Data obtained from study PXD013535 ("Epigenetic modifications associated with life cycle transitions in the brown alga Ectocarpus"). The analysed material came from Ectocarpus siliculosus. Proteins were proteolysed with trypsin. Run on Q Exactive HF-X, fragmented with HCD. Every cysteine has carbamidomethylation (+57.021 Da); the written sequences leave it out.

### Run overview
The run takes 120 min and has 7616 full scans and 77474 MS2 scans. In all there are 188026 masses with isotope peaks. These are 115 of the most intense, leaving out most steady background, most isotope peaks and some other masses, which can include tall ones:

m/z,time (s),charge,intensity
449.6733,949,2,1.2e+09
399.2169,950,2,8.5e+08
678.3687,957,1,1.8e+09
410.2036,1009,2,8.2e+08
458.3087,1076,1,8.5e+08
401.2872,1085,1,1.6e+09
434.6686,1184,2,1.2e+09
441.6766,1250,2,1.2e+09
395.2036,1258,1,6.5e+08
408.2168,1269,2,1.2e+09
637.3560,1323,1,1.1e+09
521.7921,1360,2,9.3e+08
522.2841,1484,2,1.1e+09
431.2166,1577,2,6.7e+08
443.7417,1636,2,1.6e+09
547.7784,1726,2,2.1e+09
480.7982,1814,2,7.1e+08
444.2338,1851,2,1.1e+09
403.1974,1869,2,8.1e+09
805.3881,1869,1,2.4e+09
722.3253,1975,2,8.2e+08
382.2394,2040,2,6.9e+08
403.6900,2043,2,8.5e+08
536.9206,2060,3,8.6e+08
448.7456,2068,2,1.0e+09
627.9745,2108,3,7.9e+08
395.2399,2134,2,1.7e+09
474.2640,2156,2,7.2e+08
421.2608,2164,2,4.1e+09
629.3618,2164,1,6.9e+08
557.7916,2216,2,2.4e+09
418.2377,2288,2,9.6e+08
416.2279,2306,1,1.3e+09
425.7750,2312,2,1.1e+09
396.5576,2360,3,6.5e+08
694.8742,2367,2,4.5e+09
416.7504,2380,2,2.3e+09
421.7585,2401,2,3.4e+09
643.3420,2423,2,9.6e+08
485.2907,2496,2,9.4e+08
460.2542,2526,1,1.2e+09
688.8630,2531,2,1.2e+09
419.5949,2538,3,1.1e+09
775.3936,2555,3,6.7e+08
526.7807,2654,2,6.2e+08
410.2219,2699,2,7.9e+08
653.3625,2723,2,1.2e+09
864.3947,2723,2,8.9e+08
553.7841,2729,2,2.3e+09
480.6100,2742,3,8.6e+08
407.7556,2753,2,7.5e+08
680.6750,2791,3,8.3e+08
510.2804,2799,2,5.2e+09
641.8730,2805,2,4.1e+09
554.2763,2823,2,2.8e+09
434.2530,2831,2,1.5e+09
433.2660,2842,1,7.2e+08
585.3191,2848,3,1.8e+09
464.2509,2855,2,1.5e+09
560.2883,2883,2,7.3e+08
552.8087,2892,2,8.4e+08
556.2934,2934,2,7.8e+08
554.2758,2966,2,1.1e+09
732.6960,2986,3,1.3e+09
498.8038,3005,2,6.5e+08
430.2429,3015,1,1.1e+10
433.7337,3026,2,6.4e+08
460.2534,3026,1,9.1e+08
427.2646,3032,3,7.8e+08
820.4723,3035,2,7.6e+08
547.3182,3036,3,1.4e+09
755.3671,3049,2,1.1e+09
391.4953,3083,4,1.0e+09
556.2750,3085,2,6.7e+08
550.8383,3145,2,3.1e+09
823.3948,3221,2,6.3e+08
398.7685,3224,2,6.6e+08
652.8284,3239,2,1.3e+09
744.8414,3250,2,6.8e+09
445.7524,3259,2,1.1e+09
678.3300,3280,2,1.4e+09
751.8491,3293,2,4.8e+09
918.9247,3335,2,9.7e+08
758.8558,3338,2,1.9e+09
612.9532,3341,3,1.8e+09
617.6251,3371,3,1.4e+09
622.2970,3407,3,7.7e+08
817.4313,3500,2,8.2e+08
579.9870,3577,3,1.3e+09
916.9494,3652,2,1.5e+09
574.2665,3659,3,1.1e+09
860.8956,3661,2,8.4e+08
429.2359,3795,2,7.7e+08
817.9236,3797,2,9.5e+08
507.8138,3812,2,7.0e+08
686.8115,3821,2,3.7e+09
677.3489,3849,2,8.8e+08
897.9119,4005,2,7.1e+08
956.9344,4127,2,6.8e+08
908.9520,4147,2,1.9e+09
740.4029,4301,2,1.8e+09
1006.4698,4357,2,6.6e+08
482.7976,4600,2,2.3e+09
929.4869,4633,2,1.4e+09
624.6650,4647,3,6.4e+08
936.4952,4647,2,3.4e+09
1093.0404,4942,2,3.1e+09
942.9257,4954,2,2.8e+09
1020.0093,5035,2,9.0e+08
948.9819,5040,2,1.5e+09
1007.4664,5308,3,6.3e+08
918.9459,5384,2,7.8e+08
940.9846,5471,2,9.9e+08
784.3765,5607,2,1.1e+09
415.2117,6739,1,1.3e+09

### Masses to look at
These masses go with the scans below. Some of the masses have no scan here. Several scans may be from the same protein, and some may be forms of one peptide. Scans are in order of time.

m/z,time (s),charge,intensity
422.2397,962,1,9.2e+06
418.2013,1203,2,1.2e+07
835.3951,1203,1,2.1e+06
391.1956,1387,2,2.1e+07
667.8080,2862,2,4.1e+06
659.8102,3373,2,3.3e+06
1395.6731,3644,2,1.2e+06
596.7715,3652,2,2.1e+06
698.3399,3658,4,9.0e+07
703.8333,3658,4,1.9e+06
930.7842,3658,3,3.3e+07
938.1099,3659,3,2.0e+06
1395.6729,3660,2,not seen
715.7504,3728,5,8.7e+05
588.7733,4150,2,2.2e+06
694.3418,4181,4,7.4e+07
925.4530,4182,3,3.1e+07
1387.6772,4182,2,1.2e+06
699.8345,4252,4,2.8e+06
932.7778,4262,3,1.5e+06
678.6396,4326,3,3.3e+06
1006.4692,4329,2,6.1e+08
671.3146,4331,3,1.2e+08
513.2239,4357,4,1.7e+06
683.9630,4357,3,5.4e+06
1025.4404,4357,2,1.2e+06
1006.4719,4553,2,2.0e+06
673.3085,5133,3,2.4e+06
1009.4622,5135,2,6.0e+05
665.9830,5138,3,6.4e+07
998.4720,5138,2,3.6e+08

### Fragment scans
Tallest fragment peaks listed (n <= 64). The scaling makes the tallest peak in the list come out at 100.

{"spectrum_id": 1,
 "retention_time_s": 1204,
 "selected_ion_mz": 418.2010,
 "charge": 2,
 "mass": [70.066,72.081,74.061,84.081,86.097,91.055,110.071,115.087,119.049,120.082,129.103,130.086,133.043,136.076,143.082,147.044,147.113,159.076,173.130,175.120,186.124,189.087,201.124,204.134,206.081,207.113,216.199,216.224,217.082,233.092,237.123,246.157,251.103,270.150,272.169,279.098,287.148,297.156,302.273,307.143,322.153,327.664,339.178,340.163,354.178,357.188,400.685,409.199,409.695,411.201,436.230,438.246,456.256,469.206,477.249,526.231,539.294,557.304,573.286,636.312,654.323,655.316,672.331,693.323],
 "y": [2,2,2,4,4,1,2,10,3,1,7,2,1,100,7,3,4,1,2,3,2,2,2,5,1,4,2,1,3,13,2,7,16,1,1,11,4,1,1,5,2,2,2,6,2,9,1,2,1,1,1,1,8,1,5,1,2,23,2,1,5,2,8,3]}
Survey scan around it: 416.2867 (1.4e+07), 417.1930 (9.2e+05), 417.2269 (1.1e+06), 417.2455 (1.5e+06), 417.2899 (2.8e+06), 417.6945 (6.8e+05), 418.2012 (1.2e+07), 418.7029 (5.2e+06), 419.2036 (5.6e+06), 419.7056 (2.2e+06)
Rank 1: YDTVH(ox)GK
Estimated confidence: highly likely
From: Glyceraldehyde-3-phosphate dehydrogenase (GAP, D7FSU9)
Peak identities:
147.11,y1
204.13,y2
357.19,y3
456.26,y4
557.30,y5
672.33,y6
279.10,b2
129.10,y1-H2O
130.09,y1-NH3
186.12,y2-H2O
339.18,y3-H2O
340.16,y3-NH3
438.25,y4-H2O
539.29,y5-H2O
270.15,y5-H2O²⁺
654.32,y6-H2O
327.66,y6-H2O²⁺
251.10,a2
409.20,parent-H2O²⁺
173.13,int TV-CO
189.09,int DT-CO
201.12,int TV
217.08,int DT
354.18,int TVH(ox)
411.20,int TVH(ox)G
469.21,int DTVH(ox)
72.08,immonium V
74.06,immonium T
84.08,immonium K-NH3
110.07,immonium H
136.08,immonium Y

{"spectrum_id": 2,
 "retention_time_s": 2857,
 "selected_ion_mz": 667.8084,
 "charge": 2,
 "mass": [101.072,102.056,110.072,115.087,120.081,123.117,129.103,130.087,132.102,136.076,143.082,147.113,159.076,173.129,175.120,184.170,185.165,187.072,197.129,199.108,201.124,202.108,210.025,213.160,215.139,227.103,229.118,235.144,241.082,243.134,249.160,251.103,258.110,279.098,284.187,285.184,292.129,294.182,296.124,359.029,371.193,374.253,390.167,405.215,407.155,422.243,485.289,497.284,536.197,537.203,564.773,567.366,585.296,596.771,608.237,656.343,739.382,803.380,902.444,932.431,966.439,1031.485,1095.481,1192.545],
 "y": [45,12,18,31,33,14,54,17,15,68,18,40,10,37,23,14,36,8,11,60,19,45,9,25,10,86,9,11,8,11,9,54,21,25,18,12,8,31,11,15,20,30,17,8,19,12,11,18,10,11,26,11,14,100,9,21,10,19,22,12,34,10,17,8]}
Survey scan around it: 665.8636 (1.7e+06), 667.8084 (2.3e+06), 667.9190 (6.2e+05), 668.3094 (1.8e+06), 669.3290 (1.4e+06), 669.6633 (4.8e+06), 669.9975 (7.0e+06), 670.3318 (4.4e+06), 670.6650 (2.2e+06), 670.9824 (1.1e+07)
Rank 1: AAPEYM(ox)AYQFK
Estimated confidence: almost certain
From: Glyceraldehyde-3-phosphate dehydrogenase (GAP, D7FSU9)
Peak identities:
147.11,y1
294.18,y2
422.24,y3
585.30,y4
656.34,y5
803.38,y6
966.44,y7
1095.48,y8
1192.55,y9
596.77,y9²⁺
143.08,b2
129.10,y1-H2O
130.09,y1-NH3
405.22,y3-NH3
739.38,y6-CH4SO
902.44,y7-CH4SO
1031.49,y8-CH4SO
564.77,y9-CH4SO²⁺
115.09,a2
390.17,int PEY
537.20,int PEYM(ox)
608.24,int PEYM(ox)A
101.07,immonium Q
102.06,immonium E
120.08,immonium F
136.08,immonium Y

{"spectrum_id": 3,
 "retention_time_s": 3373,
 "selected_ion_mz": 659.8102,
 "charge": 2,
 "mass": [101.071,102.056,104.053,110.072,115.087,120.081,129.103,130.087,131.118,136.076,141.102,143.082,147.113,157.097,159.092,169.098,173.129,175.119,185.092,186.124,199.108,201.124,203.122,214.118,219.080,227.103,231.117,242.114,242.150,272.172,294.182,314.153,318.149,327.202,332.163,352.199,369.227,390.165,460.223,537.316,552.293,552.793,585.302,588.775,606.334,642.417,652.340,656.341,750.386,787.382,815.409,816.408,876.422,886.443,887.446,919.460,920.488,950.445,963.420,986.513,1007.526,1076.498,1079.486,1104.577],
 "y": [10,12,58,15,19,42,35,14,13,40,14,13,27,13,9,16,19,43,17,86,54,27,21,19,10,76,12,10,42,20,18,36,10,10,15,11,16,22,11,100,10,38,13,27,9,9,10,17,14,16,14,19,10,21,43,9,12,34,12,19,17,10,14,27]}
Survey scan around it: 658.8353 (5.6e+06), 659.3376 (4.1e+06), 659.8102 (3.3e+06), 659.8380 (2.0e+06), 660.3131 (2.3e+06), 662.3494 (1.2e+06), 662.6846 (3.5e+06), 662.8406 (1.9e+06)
Against scan 2, this peptide measures about 16.00 Da lighter. Shared peaks include that scan's b2, y1, y2, y4 and y5. Shifted by that mass, divided by the ion's charge: that scan's y6 to 787.38, y7 to 950.45, y8 to 1079.49, y9²⁺ to 588.78.
Rank 1: AAPEYMAYQFK
Estimated confidence: almost certain
From: Glyceraldehyde-3-phosphate dehydrogenase (GAP, D7FSU9)
Peak identities:
147.11,y1
294.18,y2
585.30,y4
656.34,y5
787.38,y6
950.45,y7
1079.49,y8
588.78,y9²⁺
143.08,b2
129.10,y1-H2O
130.09,y1-NH3
115.09,a2
390.17,int PEY
101.07,immonium Q
102.06,immonium E
104.05,immonium M
120.08,immonium F
136.08,immonium Y

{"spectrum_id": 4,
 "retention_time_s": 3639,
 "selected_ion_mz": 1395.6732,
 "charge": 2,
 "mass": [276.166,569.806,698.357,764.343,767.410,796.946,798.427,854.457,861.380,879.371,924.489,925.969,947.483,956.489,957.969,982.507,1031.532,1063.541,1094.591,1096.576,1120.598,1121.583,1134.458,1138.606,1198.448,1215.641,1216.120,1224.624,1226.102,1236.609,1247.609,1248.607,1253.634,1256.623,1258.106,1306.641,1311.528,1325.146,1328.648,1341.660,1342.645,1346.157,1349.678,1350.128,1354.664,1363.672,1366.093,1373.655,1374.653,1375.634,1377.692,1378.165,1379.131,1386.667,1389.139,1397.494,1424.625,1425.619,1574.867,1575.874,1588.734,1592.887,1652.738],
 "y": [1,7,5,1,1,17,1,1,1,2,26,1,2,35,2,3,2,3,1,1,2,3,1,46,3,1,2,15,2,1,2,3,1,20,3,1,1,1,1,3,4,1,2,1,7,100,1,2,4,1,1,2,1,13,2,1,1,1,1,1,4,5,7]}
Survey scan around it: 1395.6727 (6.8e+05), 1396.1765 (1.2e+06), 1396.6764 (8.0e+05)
Rank 1: YDGTVEVDGM(ox)DLILDGQRVPTSHTR
Estimated confidence: almost certain
From: Glyceraldehyde-3-phosphate dehydrogenase (GAP, D7FSU9)
Peak identities:
276.17,y2
698.36,y6
1138.61,y10
1253.63,y11
1592.89,y14
796.95,y14²⁺
854.46,y15²⁺
956.49,y17²⁺
1063.54,y19²⁺
1256.62,y23²⁺
764.34,b7
879.37,b8
1198.45,b11
1311.53,b12
1424.63,b13
1652.74,b15
1120.60,y10-H2O
1121.58,y10-NH3
1236.61,y11-NH3
1349.68,y12-NH3
1574.87,y14-H2O
1575.87,y14-NH3
924.49,y17-CH4SO²⁺
947.48,y17-H2O²⁺
1031.53,y19-CH4SO²⁺
1224.62,y23-CH4SO²⁺
1247.61,y23-H2O²⁺
1134.46,b11-CH4SO
1588.73,b15-CH4SO
1363.67,parent-CH4SO²⁺
1386.67,parent-H2O²⁺
1425.62,b13 iso1

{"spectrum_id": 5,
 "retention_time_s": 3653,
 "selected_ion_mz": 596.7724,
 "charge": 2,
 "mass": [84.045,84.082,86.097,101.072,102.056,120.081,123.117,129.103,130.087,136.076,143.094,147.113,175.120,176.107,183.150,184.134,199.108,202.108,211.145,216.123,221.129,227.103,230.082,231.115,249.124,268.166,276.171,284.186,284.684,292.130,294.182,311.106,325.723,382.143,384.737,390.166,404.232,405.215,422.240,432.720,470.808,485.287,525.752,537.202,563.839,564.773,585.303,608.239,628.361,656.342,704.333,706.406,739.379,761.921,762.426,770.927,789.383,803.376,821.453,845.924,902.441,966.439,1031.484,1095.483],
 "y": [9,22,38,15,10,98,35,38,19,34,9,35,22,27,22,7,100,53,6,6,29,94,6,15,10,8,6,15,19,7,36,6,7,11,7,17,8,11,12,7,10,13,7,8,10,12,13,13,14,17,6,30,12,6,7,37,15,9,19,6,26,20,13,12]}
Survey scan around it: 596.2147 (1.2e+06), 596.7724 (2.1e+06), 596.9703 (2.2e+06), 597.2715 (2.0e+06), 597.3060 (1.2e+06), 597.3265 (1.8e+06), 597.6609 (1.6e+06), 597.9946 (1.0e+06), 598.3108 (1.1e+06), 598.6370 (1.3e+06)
Compared with scan 2, this peptide measures about 142.07 Da lighter. Shared peaks include that scan's y1, y2, y3, y4, y5, y6, y7 and y8.
Rank 1: PEYM(ox)AYQFK
Estimated confidence: almost certain
From: Glyceraldehyde-3-phosphate dehydrogenase (GAP, D7FSU9)
Peak identities:
147.11,y1
294.18,y2
422.24,y3
585.30,y4
656.34,y5
803.38,y6
966.44,y7
1095.48,y8
227.10,b2
390.17,b3
537.20,b4
608.24,b5
129.10,y1-H2O
130.09,y1-NH3
276.17,y2-H2O
404.23,y3-H2O
405.22,y3-NH3
739.38,y6-CH4SO
902.44,y7-CH4SO
1031.48,y8-CH4SO
199.11,a2
564.77,parent-CH4SO²⁺
292.13,int YQ
311.11,int YM(ox)
382.14,int YM(ox)A
84.05,immonium E-H2O
84.08,immonium K-NH3
101.07,immonium Q
102.06,immonium E
120.08,immonium F
136.08,immonium Y

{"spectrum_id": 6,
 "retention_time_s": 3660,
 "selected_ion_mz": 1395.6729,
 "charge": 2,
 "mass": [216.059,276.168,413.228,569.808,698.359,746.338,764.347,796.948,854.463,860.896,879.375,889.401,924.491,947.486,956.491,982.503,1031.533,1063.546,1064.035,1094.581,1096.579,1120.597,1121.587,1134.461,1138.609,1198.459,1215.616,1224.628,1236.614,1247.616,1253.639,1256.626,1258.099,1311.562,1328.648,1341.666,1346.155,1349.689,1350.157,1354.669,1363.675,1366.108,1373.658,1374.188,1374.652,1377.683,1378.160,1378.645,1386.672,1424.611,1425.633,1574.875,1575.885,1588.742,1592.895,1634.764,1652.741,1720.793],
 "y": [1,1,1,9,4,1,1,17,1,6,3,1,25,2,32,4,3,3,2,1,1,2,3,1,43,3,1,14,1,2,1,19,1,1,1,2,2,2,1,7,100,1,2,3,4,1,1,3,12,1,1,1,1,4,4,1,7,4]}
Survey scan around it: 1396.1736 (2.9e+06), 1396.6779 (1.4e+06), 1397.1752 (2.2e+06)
Same precursor as scan 4 and at about the same time. Shared peaks include that scan's y10, y11, y14, y14²⁺, y15²⁺, y17²⁺, y19²⁺ and y23²⁺.
Rank 1: YDGTVEVDGM(ox)DLILDGQRVPTSHTR
Estimated confidence: almost certain
From: Glyceraldehyde-3-phosphate dehydrogenase (GAP, D7FSU9)
Peak identities:
276.17,y2
413.23,y3
698.36,y6
1138.61,y10
1253.64,y11
1592.90,y14
796.95,y14²⁺
854.46,y15²⁺
956.49,y17²⁺
1063.55,y19²⁺
1256.63,y23²⁺
764.35,b7
879.38,b8
1198.46,b11
1652.74,b15
1258.10,b23²⁺
1120.60,y10-H2O
1121.59,y10-NH3
1236.61,y11-NH3
1349.69,y12-NH3
1574.88,y14-H2O
924.49,y17-CH4SO²⁺
947.49,y17-H2O²⁺
1224.63,y23-CH4SO²⁺
1247.62,y23-H2O²⁺
746.34,b7-H2O
1134.46,b11-CH4SO
1588.74,b15-CH4SO
1363.68,parent-CH4SO²⁺
1386.67,parent-H2O²⁺
1575.89,y14-H2O iso1

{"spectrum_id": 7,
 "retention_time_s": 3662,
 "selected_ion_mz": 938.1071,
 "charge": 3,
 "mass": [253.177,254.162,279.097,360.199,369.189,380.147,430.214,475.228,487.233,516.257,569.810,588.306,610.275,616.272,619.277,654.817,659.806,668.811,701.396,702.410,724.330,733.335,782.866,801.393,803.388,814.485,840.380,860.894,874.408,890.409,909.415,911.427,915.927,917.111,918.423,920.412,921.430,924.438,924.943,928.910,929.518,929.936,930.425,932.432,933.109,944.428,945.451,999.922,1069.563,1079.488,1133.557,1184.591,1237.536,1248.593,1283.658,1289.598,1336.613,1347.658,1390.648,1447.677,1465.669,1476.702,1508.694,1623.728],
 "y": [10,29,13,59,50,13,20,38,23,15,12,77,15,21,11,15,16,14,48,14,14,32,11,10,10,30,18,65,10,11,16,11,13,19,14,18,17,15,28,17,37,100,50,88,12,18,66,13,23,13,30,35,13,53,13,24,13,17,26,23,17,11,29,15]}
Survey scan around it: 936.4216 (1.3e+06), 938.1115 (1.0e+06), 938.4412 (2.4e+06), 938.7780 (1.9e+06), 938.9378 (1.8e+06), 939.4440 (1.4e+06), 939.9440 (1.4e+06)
Rank 1: YDTVHGKYDGTVEVDGM(ox)DLILDGQR
Estimated confidence: almost certain
From: Glyceraldehyde-3-phosphate dehydrogenase (GAP, D7FSU9)
Peak identities:
360.20,y3
475.23,y4
588.31,y5
701.40,y6
814.49,y7
929.52,y8
1133.56,y10
1248.59,y11
1347.66,y12
1476.70,y13
924.94,y17²⁺
279.10,b2
380.15,b3
616.27,b5
801.39,b7
1079.49,b9
1237.54,b11
619.28,b11²⁺
1336.61,b12
668.81,b12²⁺
1465.67,b13
733.34,b13²⁺
782.87,b14²⁺
840.38,b15²⁺
999.92,b18²⁺
1069.56,y10-CH4SO
1184.59,y11-CH4SO
1283.66,y12-CH4SO
915.93,y17-H2O²⁺
610.28,b11-H2O²⁺
659.81,b12-H2O²⁺
724.33,b13-H2O²⁺
932.43,parent-NH3³⁺

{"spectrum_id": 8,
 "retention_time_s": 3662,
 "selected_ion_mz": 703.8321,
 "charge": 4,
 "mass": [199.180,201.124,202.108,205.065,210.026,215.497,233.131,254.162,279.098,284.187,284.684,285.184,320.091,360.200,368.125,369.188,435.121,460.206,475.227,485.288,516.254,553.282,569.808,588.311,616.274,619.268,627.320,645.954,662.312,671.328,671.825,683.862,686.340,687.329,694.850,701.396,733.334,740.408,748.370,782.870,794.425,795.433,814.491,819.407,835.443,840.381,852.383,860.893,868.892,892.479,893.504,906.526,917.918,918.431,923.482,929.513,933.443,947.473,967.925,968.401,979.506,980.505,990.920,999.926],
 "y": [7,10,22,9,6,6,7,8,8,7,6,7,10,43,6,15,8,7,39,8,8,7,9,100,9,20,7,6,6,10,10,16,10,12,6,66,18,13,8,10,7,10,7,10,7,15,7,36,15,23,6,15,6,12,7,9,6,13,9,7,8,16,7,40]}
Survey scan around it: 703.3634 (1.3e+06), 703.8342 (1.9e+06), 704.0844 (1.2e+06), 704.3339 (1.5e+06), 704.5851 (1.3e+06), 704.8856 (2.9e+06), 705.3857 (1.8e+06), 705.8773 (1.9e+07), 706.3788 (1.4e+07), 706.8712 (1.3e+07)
The same neutral mass as scan 7, at another charge and at about the same time. Recurring here: scan 7's b14²⁺, b15²⁺, b18²⁺, y3, y4, y5, y6 and y8.
Rank 1: YDTVHGKYDGTVEVDGM(ox)DLILDGQR
Estimated confidence: almost certain
From: Glyceraldehyde-3-phosphate dehydrogenase (GAP, D7FSU9)
Peak identities:
360.20,y3
475.23,y4
588.31,y5
701.40,y6
929.51,y8
279.10,b2
616.27,b5
733.33,b13²⁺
782.87,b14²⁺
840.38,b15²⁺
868.89,b16²⁺
999.93,b18²⁺
990.92,b18-H2O²⁺
201.12,int TV
205.07,int GM(ox)
320.09,int DGM(ox)
435.12,int DGM(ox)D

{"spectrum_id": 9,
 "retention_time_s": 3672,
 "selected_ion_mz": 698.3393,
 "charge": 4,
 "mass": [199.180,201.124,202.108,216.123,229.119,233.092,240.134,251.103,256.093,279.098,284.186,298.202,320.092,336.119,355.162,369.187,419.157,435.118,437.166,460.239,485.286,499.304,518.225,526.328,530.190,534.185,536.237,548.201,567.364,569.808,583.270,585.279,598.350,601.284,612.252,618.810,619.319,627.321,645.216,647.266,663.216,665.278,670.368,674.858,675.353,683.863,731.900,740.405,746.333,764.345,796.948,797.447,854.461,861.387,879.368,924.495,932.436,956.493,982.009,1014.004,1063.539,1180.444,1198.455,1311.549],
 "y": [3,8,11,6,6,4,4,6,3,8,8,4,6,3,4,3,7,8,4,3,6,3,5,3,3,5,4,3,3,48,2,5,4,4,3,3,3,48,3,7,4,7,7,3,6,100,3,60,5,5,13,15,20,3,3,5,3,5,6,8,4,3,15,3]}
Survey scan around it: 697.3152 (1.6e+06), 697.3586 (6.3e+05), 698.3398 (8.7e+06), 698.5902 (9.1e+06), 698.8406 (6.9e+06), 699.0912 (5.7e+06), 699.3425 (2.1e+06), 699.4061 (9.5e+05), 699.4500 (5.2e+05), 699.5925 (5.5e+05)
The same neutral mass as scan 6, in a different charge state and at about the same time. Recurring here: that scan's b7, b8, b11, y14²⁺, y15²⁺, y17²⁺ and y19²⁺.
Rank 1: YDGTVEVDGM(ox)DLILDGQRVPTSHTR
Estimated confidence: almost certain
From: Glyceraldehyde-3-phosphate dehydrogenase (GAP, D7FSU9)
Peak identities:
569.81,y10²⁺
627.32,y11²⁺
683.86,y12²⁺
740.41,y13²⁺
796.95,y14²⁺
854.46,y15²⁺
956.49,y17²⁺
1014.00,y18²⁺
1063.54,y19²⁺
279.10,b2
336.12,b3
437.17,b4
536.24,b5
665.28,b6
764.35,b7
879.37,b8
1198.46,b11
1311.55,b12
618.81,y11-NH3²⁺
674.86,y12-H2O²⁺
675.35,y12-NH3²⁺
924.50,y17-CH4SO²⁺
982.01,y18-CH4SO²⁺
419.16,b4-H2O
518.23,b5-H2O
647.27,b6-H2O
746.33,b7-H2O
1180.44,b11-H2O
251.10,a2
201.12,int TV
229.12,int VE
320.09,int DGM(ox)
435.12,int DGM(ox)D
797.45,y14²⁺ iso1

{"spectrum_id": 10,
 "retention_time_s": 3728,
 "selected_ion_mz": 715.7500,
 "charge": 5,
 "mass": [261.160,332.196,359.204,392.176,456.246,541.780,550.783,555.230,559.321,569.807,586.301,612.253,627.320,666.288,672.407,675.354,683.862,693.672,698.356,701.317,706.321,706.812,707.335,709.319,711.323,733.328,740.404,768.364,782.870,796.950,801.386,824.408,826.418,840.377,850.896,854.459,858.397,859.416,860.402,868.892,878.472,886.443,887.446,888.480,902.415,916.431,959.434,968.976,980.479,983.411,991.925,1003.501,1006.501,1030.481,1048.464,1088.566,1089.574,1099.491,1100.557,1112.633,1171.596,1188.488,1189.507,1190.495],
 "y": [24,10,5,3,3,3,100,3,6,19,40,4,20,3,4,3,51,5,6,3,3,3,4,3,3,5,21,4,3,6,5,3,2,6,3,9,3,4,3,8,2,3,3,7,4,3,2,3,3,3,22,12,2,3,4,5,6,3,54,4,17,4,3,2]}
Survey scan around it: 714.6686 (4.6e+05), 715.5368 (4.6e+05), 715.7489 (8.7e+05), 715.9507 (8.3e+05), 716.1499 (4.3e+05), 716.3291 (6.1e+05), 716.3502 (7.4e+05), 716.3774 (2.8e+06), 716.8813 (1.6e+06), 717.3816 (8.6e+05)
Compared with scan 7, this peptide measures about 762.41 Da heavier. Shared peaks include that scan's b7, b13²⁺, b14²⁺ and b15²⁺.
Rank 1: YDTVHGKYDGTVEVDGMDLILDGQRVPTSHTR
Estimated confidence: highly likely
From: Glyceraldehyde-3-phosphate dehydrogenase (GAP, D7FSU9)
Peak identities:
698.36,y6
569.81,y10²⁺
627.32,y11²⁺
683.86,y12²⁺
456.25,y12³⁺
740.40,y13²⁺
796.95,y14²⁺
854.46,y15²⁺
801.39,b7
733.33,b13²⁺
782.87,b14²⁺
840.38,b15²⁺
868.89,b16²⁺
991.93,b18²⁺
1048.46,b19²⁺
675.35,y12-NH3²⁺
983.41,b18-NH3²⁺
Apparently also in the isolation window: FLAPDSEITVSPR, charge 2, m/z 716.38; its peaks: b2 261.16, b3 332.20, y3 359.20, y5 559.32, y6 672.41, y8 888.48, y9 1003.50, y10 1100.56, y11 1171.60

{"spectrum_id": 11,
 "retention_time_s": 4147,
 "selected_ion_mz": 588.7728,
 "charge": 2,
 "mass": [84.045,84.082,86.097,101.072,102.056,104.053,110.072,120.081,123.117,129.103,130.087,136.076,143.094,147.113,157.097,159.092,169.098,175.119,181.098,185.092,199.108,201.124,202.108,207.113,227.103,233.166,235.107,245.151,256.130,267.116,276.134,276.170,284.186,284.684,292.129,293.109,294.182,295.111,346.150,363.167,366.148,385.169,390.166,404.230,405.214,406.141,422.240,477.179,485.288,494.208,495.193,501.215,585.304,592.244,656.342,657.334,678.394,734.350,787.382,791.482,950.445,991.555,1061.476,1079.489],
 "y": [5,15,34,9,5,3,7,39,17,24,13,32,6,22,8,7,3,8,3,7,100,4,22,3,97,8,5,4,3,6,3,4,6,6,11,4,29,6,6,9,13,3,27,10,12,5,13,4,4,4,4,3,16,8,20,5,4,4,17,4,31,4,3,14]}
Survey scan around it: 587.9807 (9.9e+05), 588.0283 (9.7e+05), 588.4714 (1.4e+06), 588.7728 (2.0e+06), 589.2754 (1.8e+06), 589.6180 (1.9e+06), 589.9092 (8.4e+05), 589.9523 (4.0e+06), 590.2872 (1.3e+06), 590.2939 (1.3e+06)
Compared with scan 5, this peptide measures about 16.00 Da lighter. Shared peaks include that scan's b2, b3, y1, y2, y3, y4 and y5. Moved by the same mass: that scan's b5 to 592.24, y6 to 787.38, y7 to 950.45, y8 to 1079.49.
Rank 1: PEYMAYQFK
Estimated confidence: almost certain
From: Glyceraldehyde-3-phosphate dehydrogenase (GAP, D7FSU9)
Peak identities:
147.11,y1
294.18,y2
422.24,y3
585.30,y4
656.34,y5
787.38,y6
950.45,y7
1079.49,y8
227.10,b2
390.17,b3
592.24,b5
129.10,y1-H2O
130.09,y1-NH3
276.17,y2-H2O
404.23,y3-H2O
405.21,y3-NH3
1061.48,y8-H2O
199.11,a2
207.11,int AY-CO
235.11,int AY
267.12,int YM-CO
276.13,int QF
292.13,int YQ
295.11,int YM
363.17,int AYQ
366.15,int YMA
494.21,int MAYQ
495.19,int EYMA
84.05,immonium E-H2O
84.08,immonium K-NH3
101.07,immonium Q
102.06,immonium E
104.05,immonium M
120.08,immonium F
136.08,immonium Y

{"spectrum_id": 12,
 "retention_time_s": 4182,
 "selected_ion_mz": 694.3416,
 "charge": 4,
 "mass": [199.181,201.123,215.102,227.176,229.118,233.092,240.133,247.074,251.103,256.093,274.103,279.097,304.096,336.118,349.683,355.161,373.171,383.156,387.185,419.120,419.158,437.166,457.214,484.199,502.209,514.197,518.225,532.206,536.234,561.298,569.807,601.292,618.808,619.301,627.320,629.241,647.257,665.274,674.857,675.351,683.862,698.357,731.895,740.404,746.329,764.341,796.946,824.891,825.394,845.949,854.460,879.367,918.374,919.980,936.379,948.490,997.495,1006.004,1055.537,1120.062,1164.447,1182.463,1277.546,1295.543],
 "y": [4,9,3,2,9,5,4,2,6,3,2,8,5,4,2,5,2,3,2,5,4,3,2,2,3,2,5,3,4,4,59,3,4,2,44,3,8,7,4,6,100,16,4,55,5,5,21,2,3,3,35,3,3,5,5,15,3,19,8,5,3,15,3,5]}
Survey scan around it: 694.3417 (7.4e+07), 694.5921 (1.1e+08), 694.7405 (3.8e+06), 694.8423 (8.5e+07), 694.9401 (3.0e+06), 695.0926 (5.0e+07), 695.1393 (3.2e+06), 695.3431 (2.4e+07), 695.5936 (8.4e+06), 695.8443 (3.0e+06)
Compared with scan 9, the neutral mass is about 15.99 Da lighter. The peaks in common include scan 9's b7, b8, y10²⁺, y11²⁺, y12²⁺, y13²⁺, y14²⁺ and y15²⁺. Moved by the same mass, divided by the ion's charge: that scan's b11 to 1182.46, b12 to 1295.54, y17²⁺ to 948.49, y18²⁺ to 1006.00, y19²⁺ to 1055.54.
Rank 1: YDGTVEVDGMDLILDGQRVPTSHTR
Estimated confidence: almost certain
From: Glyceraldehyde-3-phosphate dehydrogenase (GAP, D7FSU9)
Peak identities:
698.36,y6
349.68,y6²⁺
569.81,y10²⁺
627.32,y11²⁺
683.86,y12²⁺
740.40,y13²⁺
796.95,y14²⁺
854.46,y15²⁺
919.98,y16²⁺
948.49,y17²⁺
1006.00,y18²⁺
1055.54,y19²⁺
1120.06,y20²⁺
279.10,b2
336.12,b3
437.17,b4
536.23,b5
665.27,b6
764.34,b7
879.37,b8
1182.46,b11
1295.54,b12
561.30,y10-NH3²⁺
618.81,y11-NH3²⁺
674.86,y12-H2O²⁺
675.35,y12-NH3²⁺
731.90,y13-NH3²⁺
845.95,y15-NH3²⁺
997.50,y18-NH3²⁺
419.16,b4-H2O
518.23,b5-H2O
746.33,b7-H2O
918.37,b9-H2O
1164.45,b11-H2O
251.10,a2
199.18,int LI-CO
201.12,int TV
215.10,int VD
227.18,int LI
229.12,int VE
247.07,int MD
256.09,int DGT-H2O
274.10,int DGT
304.10,int DGM
373.17,int DGTV
387.19,int GTVE
419.12,int DGMD
457.21,int DGQR

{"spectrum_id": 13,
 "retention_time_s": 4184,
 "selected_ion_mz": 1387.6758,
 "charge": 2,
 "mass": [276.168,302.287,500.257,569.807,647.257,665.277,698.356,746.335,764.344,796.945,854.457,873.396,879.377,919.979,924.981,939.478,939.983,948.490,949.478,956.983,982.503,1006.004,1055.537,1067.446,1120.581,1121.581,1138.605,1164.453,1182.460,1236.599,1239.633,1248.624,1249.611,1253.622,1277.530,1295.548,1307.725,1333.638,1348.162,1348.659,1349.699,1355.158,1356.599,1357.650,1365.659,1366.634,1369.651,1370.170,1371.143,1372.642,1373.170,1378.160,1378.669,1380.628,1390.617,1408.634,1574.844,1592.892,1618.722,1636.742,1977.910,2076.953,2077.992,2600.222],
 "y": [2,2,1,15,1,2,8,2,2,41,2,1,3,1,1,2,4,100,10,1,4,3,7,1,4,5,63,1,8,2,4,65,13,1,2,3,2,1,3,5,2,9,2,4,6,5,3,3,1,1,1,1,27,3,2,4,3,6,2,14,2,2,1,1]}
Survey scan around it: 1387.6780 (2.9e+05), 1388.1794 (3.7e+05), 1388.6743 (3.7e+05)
The same neutral mass as scan 12, in a different charge state and at about the same time. The peaks in common include scan 12's b12, y6, y14²⁺, y15²⁺, y16²⁺, y17²⁺, y18²⁺ and y19²⁺.
Rank 1: YDGTVEVDGMDLILDGQRVPTSHTR
Estimated confidence: almost certain
From: Glyceraldehyde-3-phosphate dehydrogenase (GAP, D7FSU9)
Peak identities:
276.17,y2
500.26,y4
698.36,y6
1138.61,y10
1253.62,y11
1592.89,y14
796.95,y14²⁺
854.46,y15²⁺
919.98,y16²⁺
948.49,y17²⁺
1006.00,y18²⁺
1055.54,y19²⁺
1248.62,y23²⁺
665.28,b6
764.34,b7
879.38,b8
1182.46,b11
1295.55,b12
1408.63,b13
1636.74,b15
1977.91,b18
2600.22,b24
1121.58,y10-NH3
1236.60,y11-NH3
1349.70,y12-NH3
939.48,y17-H2O²⁺
939.98,y17-NH3²⁺
1239.63,y23-H2O²⁺
746.34,b7-H2O
1164.45,b11-H2O
1277.53,b12-H2O
1390.62,b13-H2O
1618.72,b15-H2O
1380.63,a13
1378.67,parent-H2O²⁺

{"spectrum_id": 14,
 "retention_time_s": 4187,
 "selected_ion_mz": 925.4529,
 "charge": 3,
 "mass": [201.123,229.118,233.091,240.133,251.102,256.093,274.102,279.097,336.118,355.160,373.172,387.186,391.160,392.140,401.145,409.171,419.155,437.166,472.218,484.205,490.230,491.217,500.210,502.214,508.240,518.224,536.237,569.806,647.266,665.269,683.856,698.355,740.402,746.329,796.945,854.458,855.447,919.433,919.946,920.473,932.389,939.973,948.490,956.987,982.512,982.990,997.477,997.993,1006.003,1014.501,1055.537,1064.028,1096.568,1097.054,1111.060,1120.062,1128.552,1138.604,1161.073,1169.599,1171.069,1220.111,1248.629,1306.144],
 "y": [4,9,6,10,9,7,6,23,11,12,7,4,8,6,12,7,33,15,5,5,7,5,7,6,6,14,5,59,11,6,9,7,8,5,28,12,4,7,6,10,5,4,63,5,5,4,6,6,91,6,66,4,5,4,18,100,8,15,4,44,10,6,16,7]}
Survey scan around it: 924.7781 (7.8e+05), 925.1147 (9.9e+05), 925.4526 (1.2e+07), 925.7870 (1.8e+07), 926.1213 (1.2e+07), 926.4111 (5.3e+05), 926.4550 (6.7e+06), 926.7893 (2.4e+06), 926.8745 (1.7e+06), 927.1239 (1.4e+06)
Same neutral mass as scan 13, at another charge and at about the same time. The peaks in common include scan 13's y6, y10, y14²⁺, y15²⁺, y17²⁺, y18²⁺, y19²⁺ and y23²⁺.
Rank 1: YDGTVEVDGMDLILDGQRVPTSHTR
Estimated confidence: almost certain
From: Glyceraldehyde-3-phosphate dehydrogenase (GAP, D7FSU9)
Peak identities:
698.36,y6
1138.60,y10
569.81,y10²⁺
683.86,y12²⁺
740.40,y13²⁺
796.95,y14²⁺
854.46,y15²⁺
948.49,y17²⁺
1006.00,y18²⁺
1055.54,y19²⁺
1120.06,y20²⁺
1169.60,y21²⁺
1220.11,y22²⁺
1248.63,y23²⁺
1306.14,y24²⁺
279.10,b2
336.12,b3
437.17,b4
536.24,b5
665.27,b6
939.97,y17-NH3²⁺
1111.06,y20-H2O²⁺
1161.07,y21-NH3²⁺
419.16,b4-H2O
518.22,b5-H2O
647.27,b6-H2O
746.33,b7-H2O
251.10,a2
409.17,a4
508.24,a5
201.12,int TV
229.12,int VE
256.09,int DGT-H2O
274.10,int DGT
373.17,int DGTV
387.19,int GTVE

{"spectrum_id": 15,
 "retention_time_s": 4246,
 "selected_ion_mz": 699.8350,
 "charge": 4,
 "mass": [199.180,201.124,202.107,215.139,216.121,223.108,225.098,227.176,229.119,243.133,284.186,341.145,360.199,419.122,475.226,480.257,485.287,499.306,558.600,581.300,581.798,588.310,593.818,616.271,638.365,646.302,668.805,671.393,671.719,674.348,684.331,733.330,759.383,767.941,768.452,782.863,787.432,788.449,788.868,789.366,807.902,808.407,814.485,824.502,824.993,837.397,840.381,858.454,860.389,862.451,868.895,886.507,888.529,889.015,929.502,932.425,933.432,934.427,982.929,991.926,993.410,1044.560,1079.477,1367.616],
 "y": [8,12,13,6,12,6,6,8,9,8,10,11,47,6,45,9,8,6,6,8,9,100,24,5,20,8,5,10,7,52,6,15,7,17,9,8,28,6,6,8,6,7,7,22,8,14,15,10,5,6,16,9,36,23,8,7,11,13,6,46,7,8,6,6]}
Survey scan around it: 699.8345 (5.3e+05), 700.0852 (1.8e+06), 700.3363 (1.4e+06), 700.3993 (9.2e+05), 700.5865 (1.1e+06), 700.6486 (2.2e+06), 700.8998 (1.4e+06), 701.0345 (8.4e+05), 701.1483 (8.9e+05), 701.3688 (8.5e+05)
Relative to scan 8, the neutral mass is about 15.99 Da lighter. The peaks in common include scan 8's b13²⁺, b14²⁺, b15²⁺, b16²⁺, y3, y4, y5 and y8. Moved by the same mass, divided by the ion's charge: scan 8's b18²⁺ to 991.93.
Rank 1: YDTVHGKYDGTVEVDGMDLILDGQR
Estimated confidence: almost certain
From: Glyceraldehyde-3-phosphate dehydrogenase (GAP, D7FSU9)
Peak identities:
360.20,y3
475.23,y4
588.31,y5
814.49,y7
929.50,y8
616.27,b5
1079.48,b9
668.81,b12²⁺
733.33,b13²⁺
782.86,b14²⁺
840.38,b15²⁺
868.90,b16²⁺
934.43,b17²⁺
991.93,b18²⁺
860.39,b16-NH3²⁺
982.93,b18-H2O²⁺
419.12,int DGMD

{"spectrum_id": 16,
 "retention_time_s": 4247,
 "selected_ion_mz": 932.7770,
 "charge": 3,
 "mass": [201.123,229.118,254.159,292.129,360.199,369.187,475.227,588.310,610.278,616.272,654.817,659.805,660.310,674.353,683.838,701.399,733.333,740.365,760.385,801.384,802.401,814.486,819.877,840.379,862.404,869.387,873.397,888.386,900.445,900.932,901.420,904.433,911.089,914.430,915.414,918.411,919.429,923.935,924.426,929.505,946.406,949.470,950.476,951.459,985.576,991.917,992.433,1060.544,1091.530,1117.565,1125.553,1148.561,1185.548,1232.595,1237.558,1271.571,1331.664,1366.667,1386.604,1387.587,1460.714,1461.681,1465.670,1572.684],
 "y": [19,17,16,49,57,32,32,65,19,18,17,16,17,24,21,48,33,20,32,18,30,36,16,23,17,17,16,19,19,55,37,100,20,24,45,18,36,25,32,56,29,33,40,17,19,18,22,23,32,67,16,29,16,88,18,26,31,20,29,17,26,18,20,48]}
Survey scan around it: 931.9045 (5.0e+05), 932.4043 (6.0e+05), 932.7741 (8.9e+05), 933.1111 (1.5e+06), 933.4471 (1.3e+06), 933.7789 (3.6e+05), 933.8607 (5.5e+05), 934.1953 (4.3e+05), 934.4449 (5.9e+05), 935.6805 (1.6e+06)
Same neutral mass as scan 15, in a different charge state and at about the same time. Recurring here: scan 15's b13²⁺, b15²⁺, b18²⁺, y3, y4, y5, y7 and y8.
Rank 1: YDTVHGKYDGTVEVDGMDLILDGQR
Estimated confidence: almost certain
From: Glyceraldehyde-3-phosphate dehydrogenase (GAP, D7FSU9)
Peak identities:
360.20,y3
475.23,y4
588.31,y5
701.40,y6
814.49,y7
929.51,y8
1060.54,y9
1117.57,y10
1232.60,y11
1331.66,y12
1460.71,y13
616.27,b5
801.38,b7
1237.56,b11
1465.67,b13
733.33,b13²⁺
840.38,b15²⁺
991.92,b18²⁺
610.28,b11-H2O²⁺
659.81,b12-H2O²⁺
660.31,b12-H2O²⁺ iso1

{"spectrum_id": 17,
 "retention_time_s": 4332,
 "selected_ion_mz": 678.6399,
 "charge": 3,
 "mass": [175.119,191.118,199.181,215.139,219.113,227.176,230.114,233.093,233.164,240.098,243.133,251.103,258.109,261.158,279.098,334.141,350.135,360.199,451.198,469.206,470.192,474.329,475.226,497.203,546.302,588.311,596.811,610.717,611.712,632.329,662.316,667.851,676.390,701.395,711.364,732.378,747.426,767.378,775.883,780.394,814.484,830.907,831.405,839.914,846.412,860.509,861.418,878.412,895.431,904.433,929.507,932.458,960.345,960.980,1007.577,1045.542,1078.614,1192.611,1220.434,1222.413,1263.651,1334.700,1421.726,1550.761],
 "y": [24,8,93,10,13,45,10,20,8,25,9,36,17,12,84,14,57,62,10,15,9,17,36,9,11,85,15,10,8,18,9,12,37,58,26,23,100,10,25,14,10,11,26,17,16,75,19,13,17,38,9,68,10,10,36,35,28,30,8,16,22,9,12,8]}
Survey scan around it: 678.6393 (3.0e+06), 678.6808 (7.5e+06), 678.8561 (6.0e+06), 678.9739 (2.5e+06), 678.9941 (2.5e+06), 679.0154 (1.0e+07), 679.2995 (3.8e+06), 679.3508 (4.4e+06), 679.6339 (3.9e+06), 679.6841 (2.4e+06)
Rank 1: YDGTVEVDGM(ox)DLILDGQR with a sodium ion in place of a proton (+21.982 Da); the site is not settled
Estimated confidence: about even
From: Glyceraldehyde-3-phosphate dehydrogenase (GAP, D7FSU9), if the peptide is right
Peak identities:
175.12,y1
360.20,y3
475.23,y4
588.31,y5
701.40,y6
814.48,y7
929.51,y8
878.41,y16²⁺
279.10,b2
1220.43,b11
846.41,y16-CH4SO²⁺
251.10,a2

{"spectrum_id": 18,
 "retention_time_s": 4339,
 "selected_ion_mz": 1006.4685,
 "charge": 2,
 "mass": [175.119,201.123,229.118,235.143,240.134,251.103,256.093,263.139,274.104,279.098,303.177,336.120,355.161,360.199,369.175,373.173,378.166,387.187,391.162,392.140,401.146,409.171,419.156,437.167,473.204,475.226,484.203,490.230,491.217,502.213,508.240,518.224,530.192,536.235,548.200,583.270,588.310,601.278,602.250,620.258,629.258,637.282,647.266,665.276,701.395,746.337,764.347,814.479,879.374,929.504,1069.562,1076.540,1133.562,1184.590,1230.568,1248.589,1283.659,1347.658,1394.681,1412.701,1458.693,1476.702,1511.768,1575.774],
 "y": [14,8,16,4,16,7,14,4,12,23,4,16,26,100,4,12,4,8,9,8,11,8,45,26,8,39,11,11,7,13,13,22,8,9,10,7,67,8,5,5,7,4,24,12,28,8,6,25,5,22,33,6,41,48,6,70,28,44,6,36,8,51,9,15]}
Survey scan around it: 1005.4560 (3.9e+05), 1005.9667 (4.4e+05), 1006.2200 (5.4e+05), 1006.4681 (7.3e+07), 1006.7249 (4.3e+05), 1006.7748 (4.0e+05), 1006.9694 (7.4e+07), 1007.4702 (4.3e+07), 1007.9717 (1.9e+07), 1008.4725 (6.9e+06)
Against scan 9, the neutral mass is about 778.41 Da lighter. Shared peaks include scan 9's b2, b3, b4, b5, b6, b7 and b8.
Rank 1: YDGTVEVDGM(ox)DLILDGQR
Estimated confidence: almost certain
From: Glyceraldehyde-3-phosphate dehydrogenase (GAP, D7FSU9)
Peak identities:
175.12,y1
303.18,y2
360.20,y3
475.23,y4
588.31,y5
701.40,y6
814.48,y7
929.50,y8
1076.54,y9
1133.56,y10
1248.59,y11
1347.66,y12
1476.70,y13
1575.77,y14
279.10,b2
336.12,b3
437.17,b4
536.24,b5
665.28,b6
764.35,b7
879.37,b8
1069.56,y10-CH4SO
1184.59,y11-CH4SO
1230.57,y11-H2O
1283.66,y12-CH4SO
1412.70,y13-CH4SO
1458.69,y13-H2O
1511.77,y14-CH4SO
419.16,b4-H2O
518.22,b5-H2O
647.27,b6-H2O
746.34,b7-H2O
251.10,a2
409.17,a4
508.24,a5
637.28,a6
201.12,int TV
229.12,int VE
256.09,int DGT-H2O
274.10,int DGT
373.17,int DGTV
387.19,int GTVE

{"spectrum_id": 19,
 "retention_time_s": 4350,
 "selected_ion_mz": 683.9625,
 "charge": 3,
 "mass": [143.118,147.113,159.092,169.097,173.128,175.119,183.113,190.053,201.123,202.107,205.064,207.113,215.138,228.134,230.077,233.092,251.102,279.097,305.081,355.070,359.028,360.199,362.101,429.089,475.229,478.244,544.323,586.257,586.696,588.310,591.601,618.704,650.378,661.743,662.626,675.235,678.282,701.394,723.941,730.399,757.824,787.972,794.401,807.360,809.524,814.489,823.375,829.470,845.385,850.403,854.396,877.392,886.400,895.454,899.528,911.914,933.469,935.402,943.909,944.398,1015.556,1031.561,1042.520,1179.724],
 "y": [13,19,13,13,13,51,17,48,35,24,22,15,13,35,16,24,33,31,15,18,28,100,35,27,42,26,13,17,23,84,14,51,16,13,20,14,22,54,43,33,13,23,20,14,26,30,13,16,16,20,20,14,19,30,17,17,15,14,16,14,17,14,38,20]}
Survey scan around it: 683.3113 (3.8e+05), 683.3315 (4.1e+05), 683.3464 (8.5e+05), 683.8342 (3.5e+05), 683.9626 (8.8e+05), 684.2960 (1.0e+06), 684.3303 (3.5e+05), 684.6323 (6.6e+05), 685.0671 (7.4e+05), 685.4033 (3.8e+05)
Relative to scan 18, the neutral mass is about 37.94 Da heavier. Recurring here: scan 18's b2, y1, y3, y4, y5 and y6.
Rank 1: YDGTVEVDGM(ox)DLILDGQR, carrying a calcium ion in place of two protons (+37.947 Da) at an undetermined site
Estimated confidence: highly likely
From: Glyceraldehyde-3-phosphate dehydrogenase (GAP, D7FSU9)
Peak identities:
175.12,y1
360.20,y3
475.23,y4
588.31,y5
701.39,y6
757.82,y13²⁺
807.36,y14²⁺
886.40,y16²⁺
943.91,y17²⁺
279.10,b2
854.40,y16-CH4SO²⁺
877.39,y16-H2O²⁺
911.91,y17-CH4SO²⁺
935.40,y17-NH3²⁺
251.10,a2
662.63,parent-CH4SO³⁺
678.28,parent-NH3³⁺

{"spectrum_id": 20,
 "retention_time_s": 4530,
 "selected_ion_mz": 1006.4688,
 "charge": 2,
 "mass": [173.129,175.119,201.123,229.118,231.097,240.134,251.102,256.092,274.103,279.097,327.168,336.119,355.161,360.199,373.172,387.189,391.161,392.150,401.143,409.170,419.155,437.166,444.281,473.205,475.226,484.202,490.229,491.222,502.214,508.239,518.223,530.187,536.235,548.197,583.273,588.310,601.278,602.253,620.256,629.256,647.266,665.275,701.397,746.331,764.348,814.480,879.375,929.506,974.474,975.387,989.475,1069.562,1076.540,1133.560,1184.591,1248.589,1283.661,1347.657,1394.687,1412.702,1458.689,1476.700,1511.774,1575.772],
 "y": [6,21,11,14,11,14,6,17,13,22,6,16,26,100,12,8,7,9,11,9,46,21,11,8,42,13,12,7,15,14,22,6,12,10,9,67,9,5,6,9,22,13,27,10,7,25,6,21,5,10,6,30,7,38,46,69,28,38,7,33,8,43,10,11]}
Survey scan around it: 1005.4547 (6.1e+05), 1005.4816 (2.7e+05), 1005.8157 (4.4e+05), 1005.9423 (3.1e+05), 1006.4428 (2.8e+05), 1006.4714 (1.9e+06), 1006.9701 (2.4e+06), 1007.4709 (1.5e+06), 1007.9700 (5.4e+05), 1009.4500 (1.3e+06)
Same precursor as scan 18, but 3 min later. Shared peaks include that scan's y7, y8, y9, y10, y11, y12, y13 and y14.
Rank 1: YDGTVEVDGM(ox)DLILDGQR
Estimated confidence: almost certain
From: Glyceraldehyde-3-phosphate dehydrogenase (GAP, D7FSU9)
Peak identities:
175.12,y1
360.20,y3
475.23,y4
588.31,y5
701.40,y6
814.48,y7
929.51,y8
1076.54,y9
1133.56,y10
1248.59,y11
1347.66,y12
1476.70,y13
1575.77,y14
279.10,b2
336.12,b3
437.17,b4
536.24,b5
665.28,b6
764.35,b7
879.38,b8
1069.56,y10-CH4SO
1184.59,y11-CH4SO
1283.66,y12-CH4SO
1412.70,y13-CH4SO
1458.69,y13-H2O
1511.77,y14-CH4SO
419.16,b4-H2O
518.22,b5-H2O
647.27,b6-H2O
746.33,b7-H2O
251.10,a2
409.17,a4
508.24,a5
974.47,parent-CH4SO²⁺
173.13,int TV-CO
201.12,int TV
229.12,int VE
256.09,int DGT-H2O
274.10,int DGT
373.17,int DGTV
387.19,int GTVE

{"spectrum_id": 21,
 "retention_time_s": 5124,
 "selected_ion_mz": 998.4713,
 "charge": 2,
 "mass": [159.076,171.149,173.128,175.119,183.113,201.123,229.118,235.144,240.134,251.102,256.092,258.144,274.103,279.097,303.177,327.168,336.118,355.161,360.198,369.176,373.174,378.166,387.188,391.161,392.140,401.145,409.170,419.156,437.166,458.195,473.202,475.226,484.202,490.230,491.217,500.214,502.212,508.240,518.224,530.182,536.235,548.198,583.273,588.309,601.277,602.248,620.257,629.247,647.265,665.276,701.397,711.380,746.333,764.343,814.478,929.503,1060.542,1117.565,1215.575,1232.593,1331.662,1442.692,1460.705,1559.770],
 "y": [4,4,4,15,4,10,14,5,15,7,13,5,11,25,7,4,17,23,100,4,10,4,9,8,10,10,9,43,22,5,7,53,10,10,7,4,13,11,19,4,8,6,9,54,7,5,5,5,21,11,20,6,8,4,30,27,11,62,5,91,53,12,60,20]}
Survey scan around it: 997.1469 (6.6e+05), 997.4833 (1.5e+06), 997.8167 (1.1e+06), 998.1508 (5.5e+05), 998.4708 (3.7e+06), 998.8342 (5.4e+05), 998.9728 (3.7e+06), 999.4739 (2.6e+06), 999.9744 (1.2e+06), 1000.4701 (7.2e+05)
Relative to scan 18, this peptide measures about 15.99 Da lighter. Recurring here: that scan's y1, y2, y3, y4, y5, y6, y7 and y8. Moved by the same mass: scan 18's y9 to 1060.54, y10 to 1117.57, y11 to 1232.59, y12 to 1331.66, y13 to 1460.71.
Rank 1: YDGTVEVDGMDLILDGQR
Estimated confidence: almost certain
From: Glyceraldehyde-3-phosphate dehydrogenase (GAP, D7FSU9)
Peak identities:
175.12,y1
303.18,y2
360.20,y3
475.23,y4
588.31,y5
701.40,y6
814.48,y7
929.50,y8
1060.54,y9
1117.57,y10
1232.59,y11
1331.66,y12
1460.71,y13
1559.77,y14
279.10,b2
336.12,b3
437.17,b4
536.24,b5
665.28,b6
764.34,b7
458.20,y4-NH3
1215.58,y11-NH3
1442.69,y13-H2O
419.16,b4-H2O
518.22,b5-H2O
647.27,b6-H2O
746.33,b7-H2O
251.10,a2
409.17,a4
508.24,a5
159.08,int GT
173.13,int TV-CO
183.11,int TV-H2O
201.12,int TV
229.12,int VE
240.13,int GTV-H2O
256.09,int DGT-H2O
258.14,int GTV
274.10,int DGT
373.17,int DGTV
387.19,int GTVE

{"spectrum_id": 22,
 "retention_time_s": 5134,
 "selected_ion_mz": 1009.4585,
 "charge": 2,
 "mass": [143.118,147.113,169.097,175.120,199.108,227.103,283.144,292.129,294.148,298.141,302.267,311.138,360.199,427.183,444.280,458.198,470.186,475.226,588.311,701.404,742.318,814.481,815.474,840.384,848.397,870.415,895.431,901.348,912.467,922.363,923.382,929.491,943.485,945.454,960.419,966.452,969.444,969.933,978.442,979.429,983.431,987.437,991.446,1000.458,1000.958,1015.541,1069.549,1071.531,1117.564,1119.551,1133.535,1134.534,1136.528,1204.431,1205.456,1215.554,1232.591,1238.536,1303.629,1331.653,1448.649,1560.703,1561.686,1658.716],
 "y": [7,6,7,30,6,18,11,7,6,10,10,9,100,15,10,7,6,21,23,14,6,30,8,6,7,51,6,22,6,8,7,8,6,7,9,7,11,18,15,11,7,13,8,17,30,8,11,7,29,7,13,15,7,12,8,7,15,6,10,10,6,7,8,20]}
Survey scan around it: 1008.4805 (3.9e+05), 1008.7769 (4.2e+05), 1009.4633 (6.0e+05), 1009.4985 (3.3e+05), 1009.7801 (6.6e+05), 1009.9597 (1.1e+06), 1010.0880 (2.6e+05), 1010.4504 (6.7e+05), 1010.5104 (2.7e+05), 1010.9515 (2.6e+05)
Relative to scan 21, this peptide measures about 21.97 Da heavier. The peaks in common include scan 21's y4, y5, y6, y7, y8, y10, y11 and y12.
Rank 1: YDGTVEVDGMDLILDGQR with a sodium ion in place of a proton (+21.982 Da) (unlocalised)
Estimated confidence: highly likely
From: Glyceraldehyde-3-phosphate dehydrogenase (GAP, D7FSU9)
Peak identities:
175.12,y1
360.20,y3
475.23,y4
588.31,y5
701.40,y6
814.48,y7
929.49,y8
1117.56,y10
1232.59,y11
1331.65,y12
870.42,y16²⁺
901.35,b8
1204.43,b11
1658.72,b15
458.20,y4-NH3
912.47,y8-NH3
1215.55,y11-NH3
1000.46,parent-H2O²⁺
1000.96,parent-NH3²⁺

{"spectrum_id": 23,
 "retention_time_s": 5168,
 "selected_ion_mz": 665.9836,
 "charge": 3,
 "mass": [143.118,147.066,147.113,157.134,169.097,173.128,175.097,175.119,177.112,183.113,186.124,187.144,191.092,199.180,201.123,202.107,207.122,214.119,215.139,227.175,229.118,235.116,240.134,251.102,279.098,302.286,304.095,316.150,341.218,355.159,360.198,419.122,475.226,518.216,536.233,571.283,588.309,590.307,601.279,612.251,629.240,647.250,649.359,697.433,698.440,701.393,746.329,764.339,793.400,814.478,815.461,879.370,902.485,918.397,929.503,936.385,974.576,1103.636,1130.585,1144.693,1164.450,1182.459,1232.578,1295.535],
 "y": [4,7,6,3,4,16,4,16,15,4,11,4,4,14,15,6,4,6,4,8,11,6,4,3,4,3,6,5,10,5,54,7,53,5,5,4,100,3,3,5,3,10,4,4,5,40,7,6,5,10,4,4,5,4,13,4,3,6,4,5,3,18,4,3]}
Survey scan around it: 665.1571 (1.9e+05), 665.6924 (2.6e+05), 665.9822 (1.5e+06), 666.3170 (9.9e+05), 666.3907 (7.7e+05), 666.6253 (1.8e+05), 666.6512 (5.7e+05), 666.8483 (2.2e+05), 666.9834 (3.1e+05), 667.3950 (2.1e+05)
Same neutral mass as scan 21, at another charge. The peaks in common include scan 21's y1, y3, y4, y5, y6, y7, y8 and y11.
Rank 1: YDGTVEVDGMDLILDGQR
Estimated confidence: almost certain
From: Glyceraldehyde-3-phosphate dehydrogenase (GAP, D7FSU9)
Peak identities:
175.12,y1
360.20,y3
475.23,y4
588.31,y5
701.39,y6
814.48,y7
929.50,y8
1232.58,y11
279.10,b2
536.23,b5
764.34,b7
879.37,b8
936.39,b9
1182.46,b11
1295.54,b12
571.28,y5-NH3
518.22,b5-H2O
746.33,b7-H2O
1164.45,b11-H2O
251.10,a2
173.13,int TV-CO
183.11,int TV-H2O
199.18,int LI-CO
201.12,int TV
227.18,int LI
229.12,int VE
304.10,int DGM
419.12,int DGMD

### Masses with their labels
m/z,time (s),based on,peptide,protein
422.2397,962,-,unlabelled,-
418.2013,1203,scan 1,YDTVH(ox)GK,GAP
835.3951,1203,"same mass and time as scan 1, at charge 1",YDTVH(ox)GK,GAP
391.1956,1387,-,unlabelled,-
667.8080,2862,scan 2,AAPEYM(ox)AYQFK,GAP
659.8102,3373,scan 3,AAPEYMAYQFK,GAP
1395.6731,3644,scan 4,YDGTVEVDGM(ox)DLILDGQRVPTSHTR,GAP
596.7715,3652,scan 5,PEYM(ox)AYQFK,GAP
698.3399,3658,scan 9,YDGTVEVDGM(ox)DLILDGQRVPTSHTR,GAP
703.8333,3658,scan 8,YDTVHGKYDGTVEVDGM(ox)DLILDGQR,GAP
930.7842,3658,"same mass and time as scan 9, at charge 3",YDGTVEVDGM(ox)DLILDGQRVPTSHTR,GAP
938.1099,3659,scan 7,YDTVHGKYDGTVEVDGM(ox)DLILDGQR,GAP
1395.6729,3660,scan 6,YDGTVEVDGM(ox)DLILDGQRVPTSHTR,GAP
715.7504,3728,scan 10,YDTVHGKYDGTVEVDGMDLILDGQRVPTSHTR,GAP
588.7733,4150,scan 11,PEYMAYQFK,GAP
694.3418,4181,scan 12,YDGTVEVDGMDLILDGQRVPTSHTR,GAP
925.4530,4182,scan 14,YDGTVEVDGMDLILDGQRVPTSHTR,GAP
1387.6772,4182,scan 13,YDGTVEVDGMDLILDGQRVPTSHTR,GAP
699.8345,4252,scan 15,YDTVHGKYDGTVEVDGMDLILDGQR,GAP
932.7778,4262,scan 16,YDTVHGKYDGTVEVDGMDLILDGQR,GAP
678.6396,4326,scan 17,"YDGTVEVDGM(ox)DLILDGQR plus a sodium ion in place of a proton (+21.982 Da), site not determined (only a guess)","GAP, if the peptide is right"
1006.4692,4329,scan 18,YDGTVEVDGM(ox)DLILDGQR,GAP
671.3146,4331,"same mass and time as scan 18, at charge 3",YDGTVEVDGM(ox)DLILDGQR,GAP
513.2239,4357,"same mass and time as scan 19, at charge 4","YDGTVEVDGM(ox)DLILDGQR plus a calcium ion in place of two protons (+37.947 Da), site not determined",GAP
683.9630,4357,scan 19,"YDGTVEVDGM(ox)DLILDGQR plus a calcium ion in place of two protons (+37.947 Da), site not determined",GAP
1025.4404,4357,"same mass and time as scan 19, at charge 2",YDGTVEVDGM(ox)DLILDGQR + a calcium ion in place of two protons (+37.947 Da) (site open),GAP
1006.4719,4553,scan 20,YDGTVEVDGM(ox)DLILDGQR,GAP
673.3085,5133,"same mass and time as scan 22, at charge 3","YDGTVEVDGMDLILDGQR and a sodium ion in place of a proton (+21.982 Da), position not fixed by the fragments",GAP
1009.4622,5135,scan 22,"YDGTVEVDGMDLILDGQR, carrying a sodium ion in place of a proton (+21.982 Da) at an undetermined site",GAP
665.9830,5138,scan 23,YDGTVEVDGMDLILDGQR,GAP
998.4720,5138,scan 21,YDGTVEVDGMDLILDGQR,GAP

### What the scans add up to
- Scans 1, 2, 3, 4, 5, 6, 7, 8, 9, 10, 11, 12, 13, 14, 15, 16, 18, 19, 20, 21, 22 and 23: 7 peptides of Glyceraldehyde-3-phosphate dehydrogenase (GAP, D7FSU9). These scans cover residues 79-121 of its 385 residues. Scan 17 may belong here too.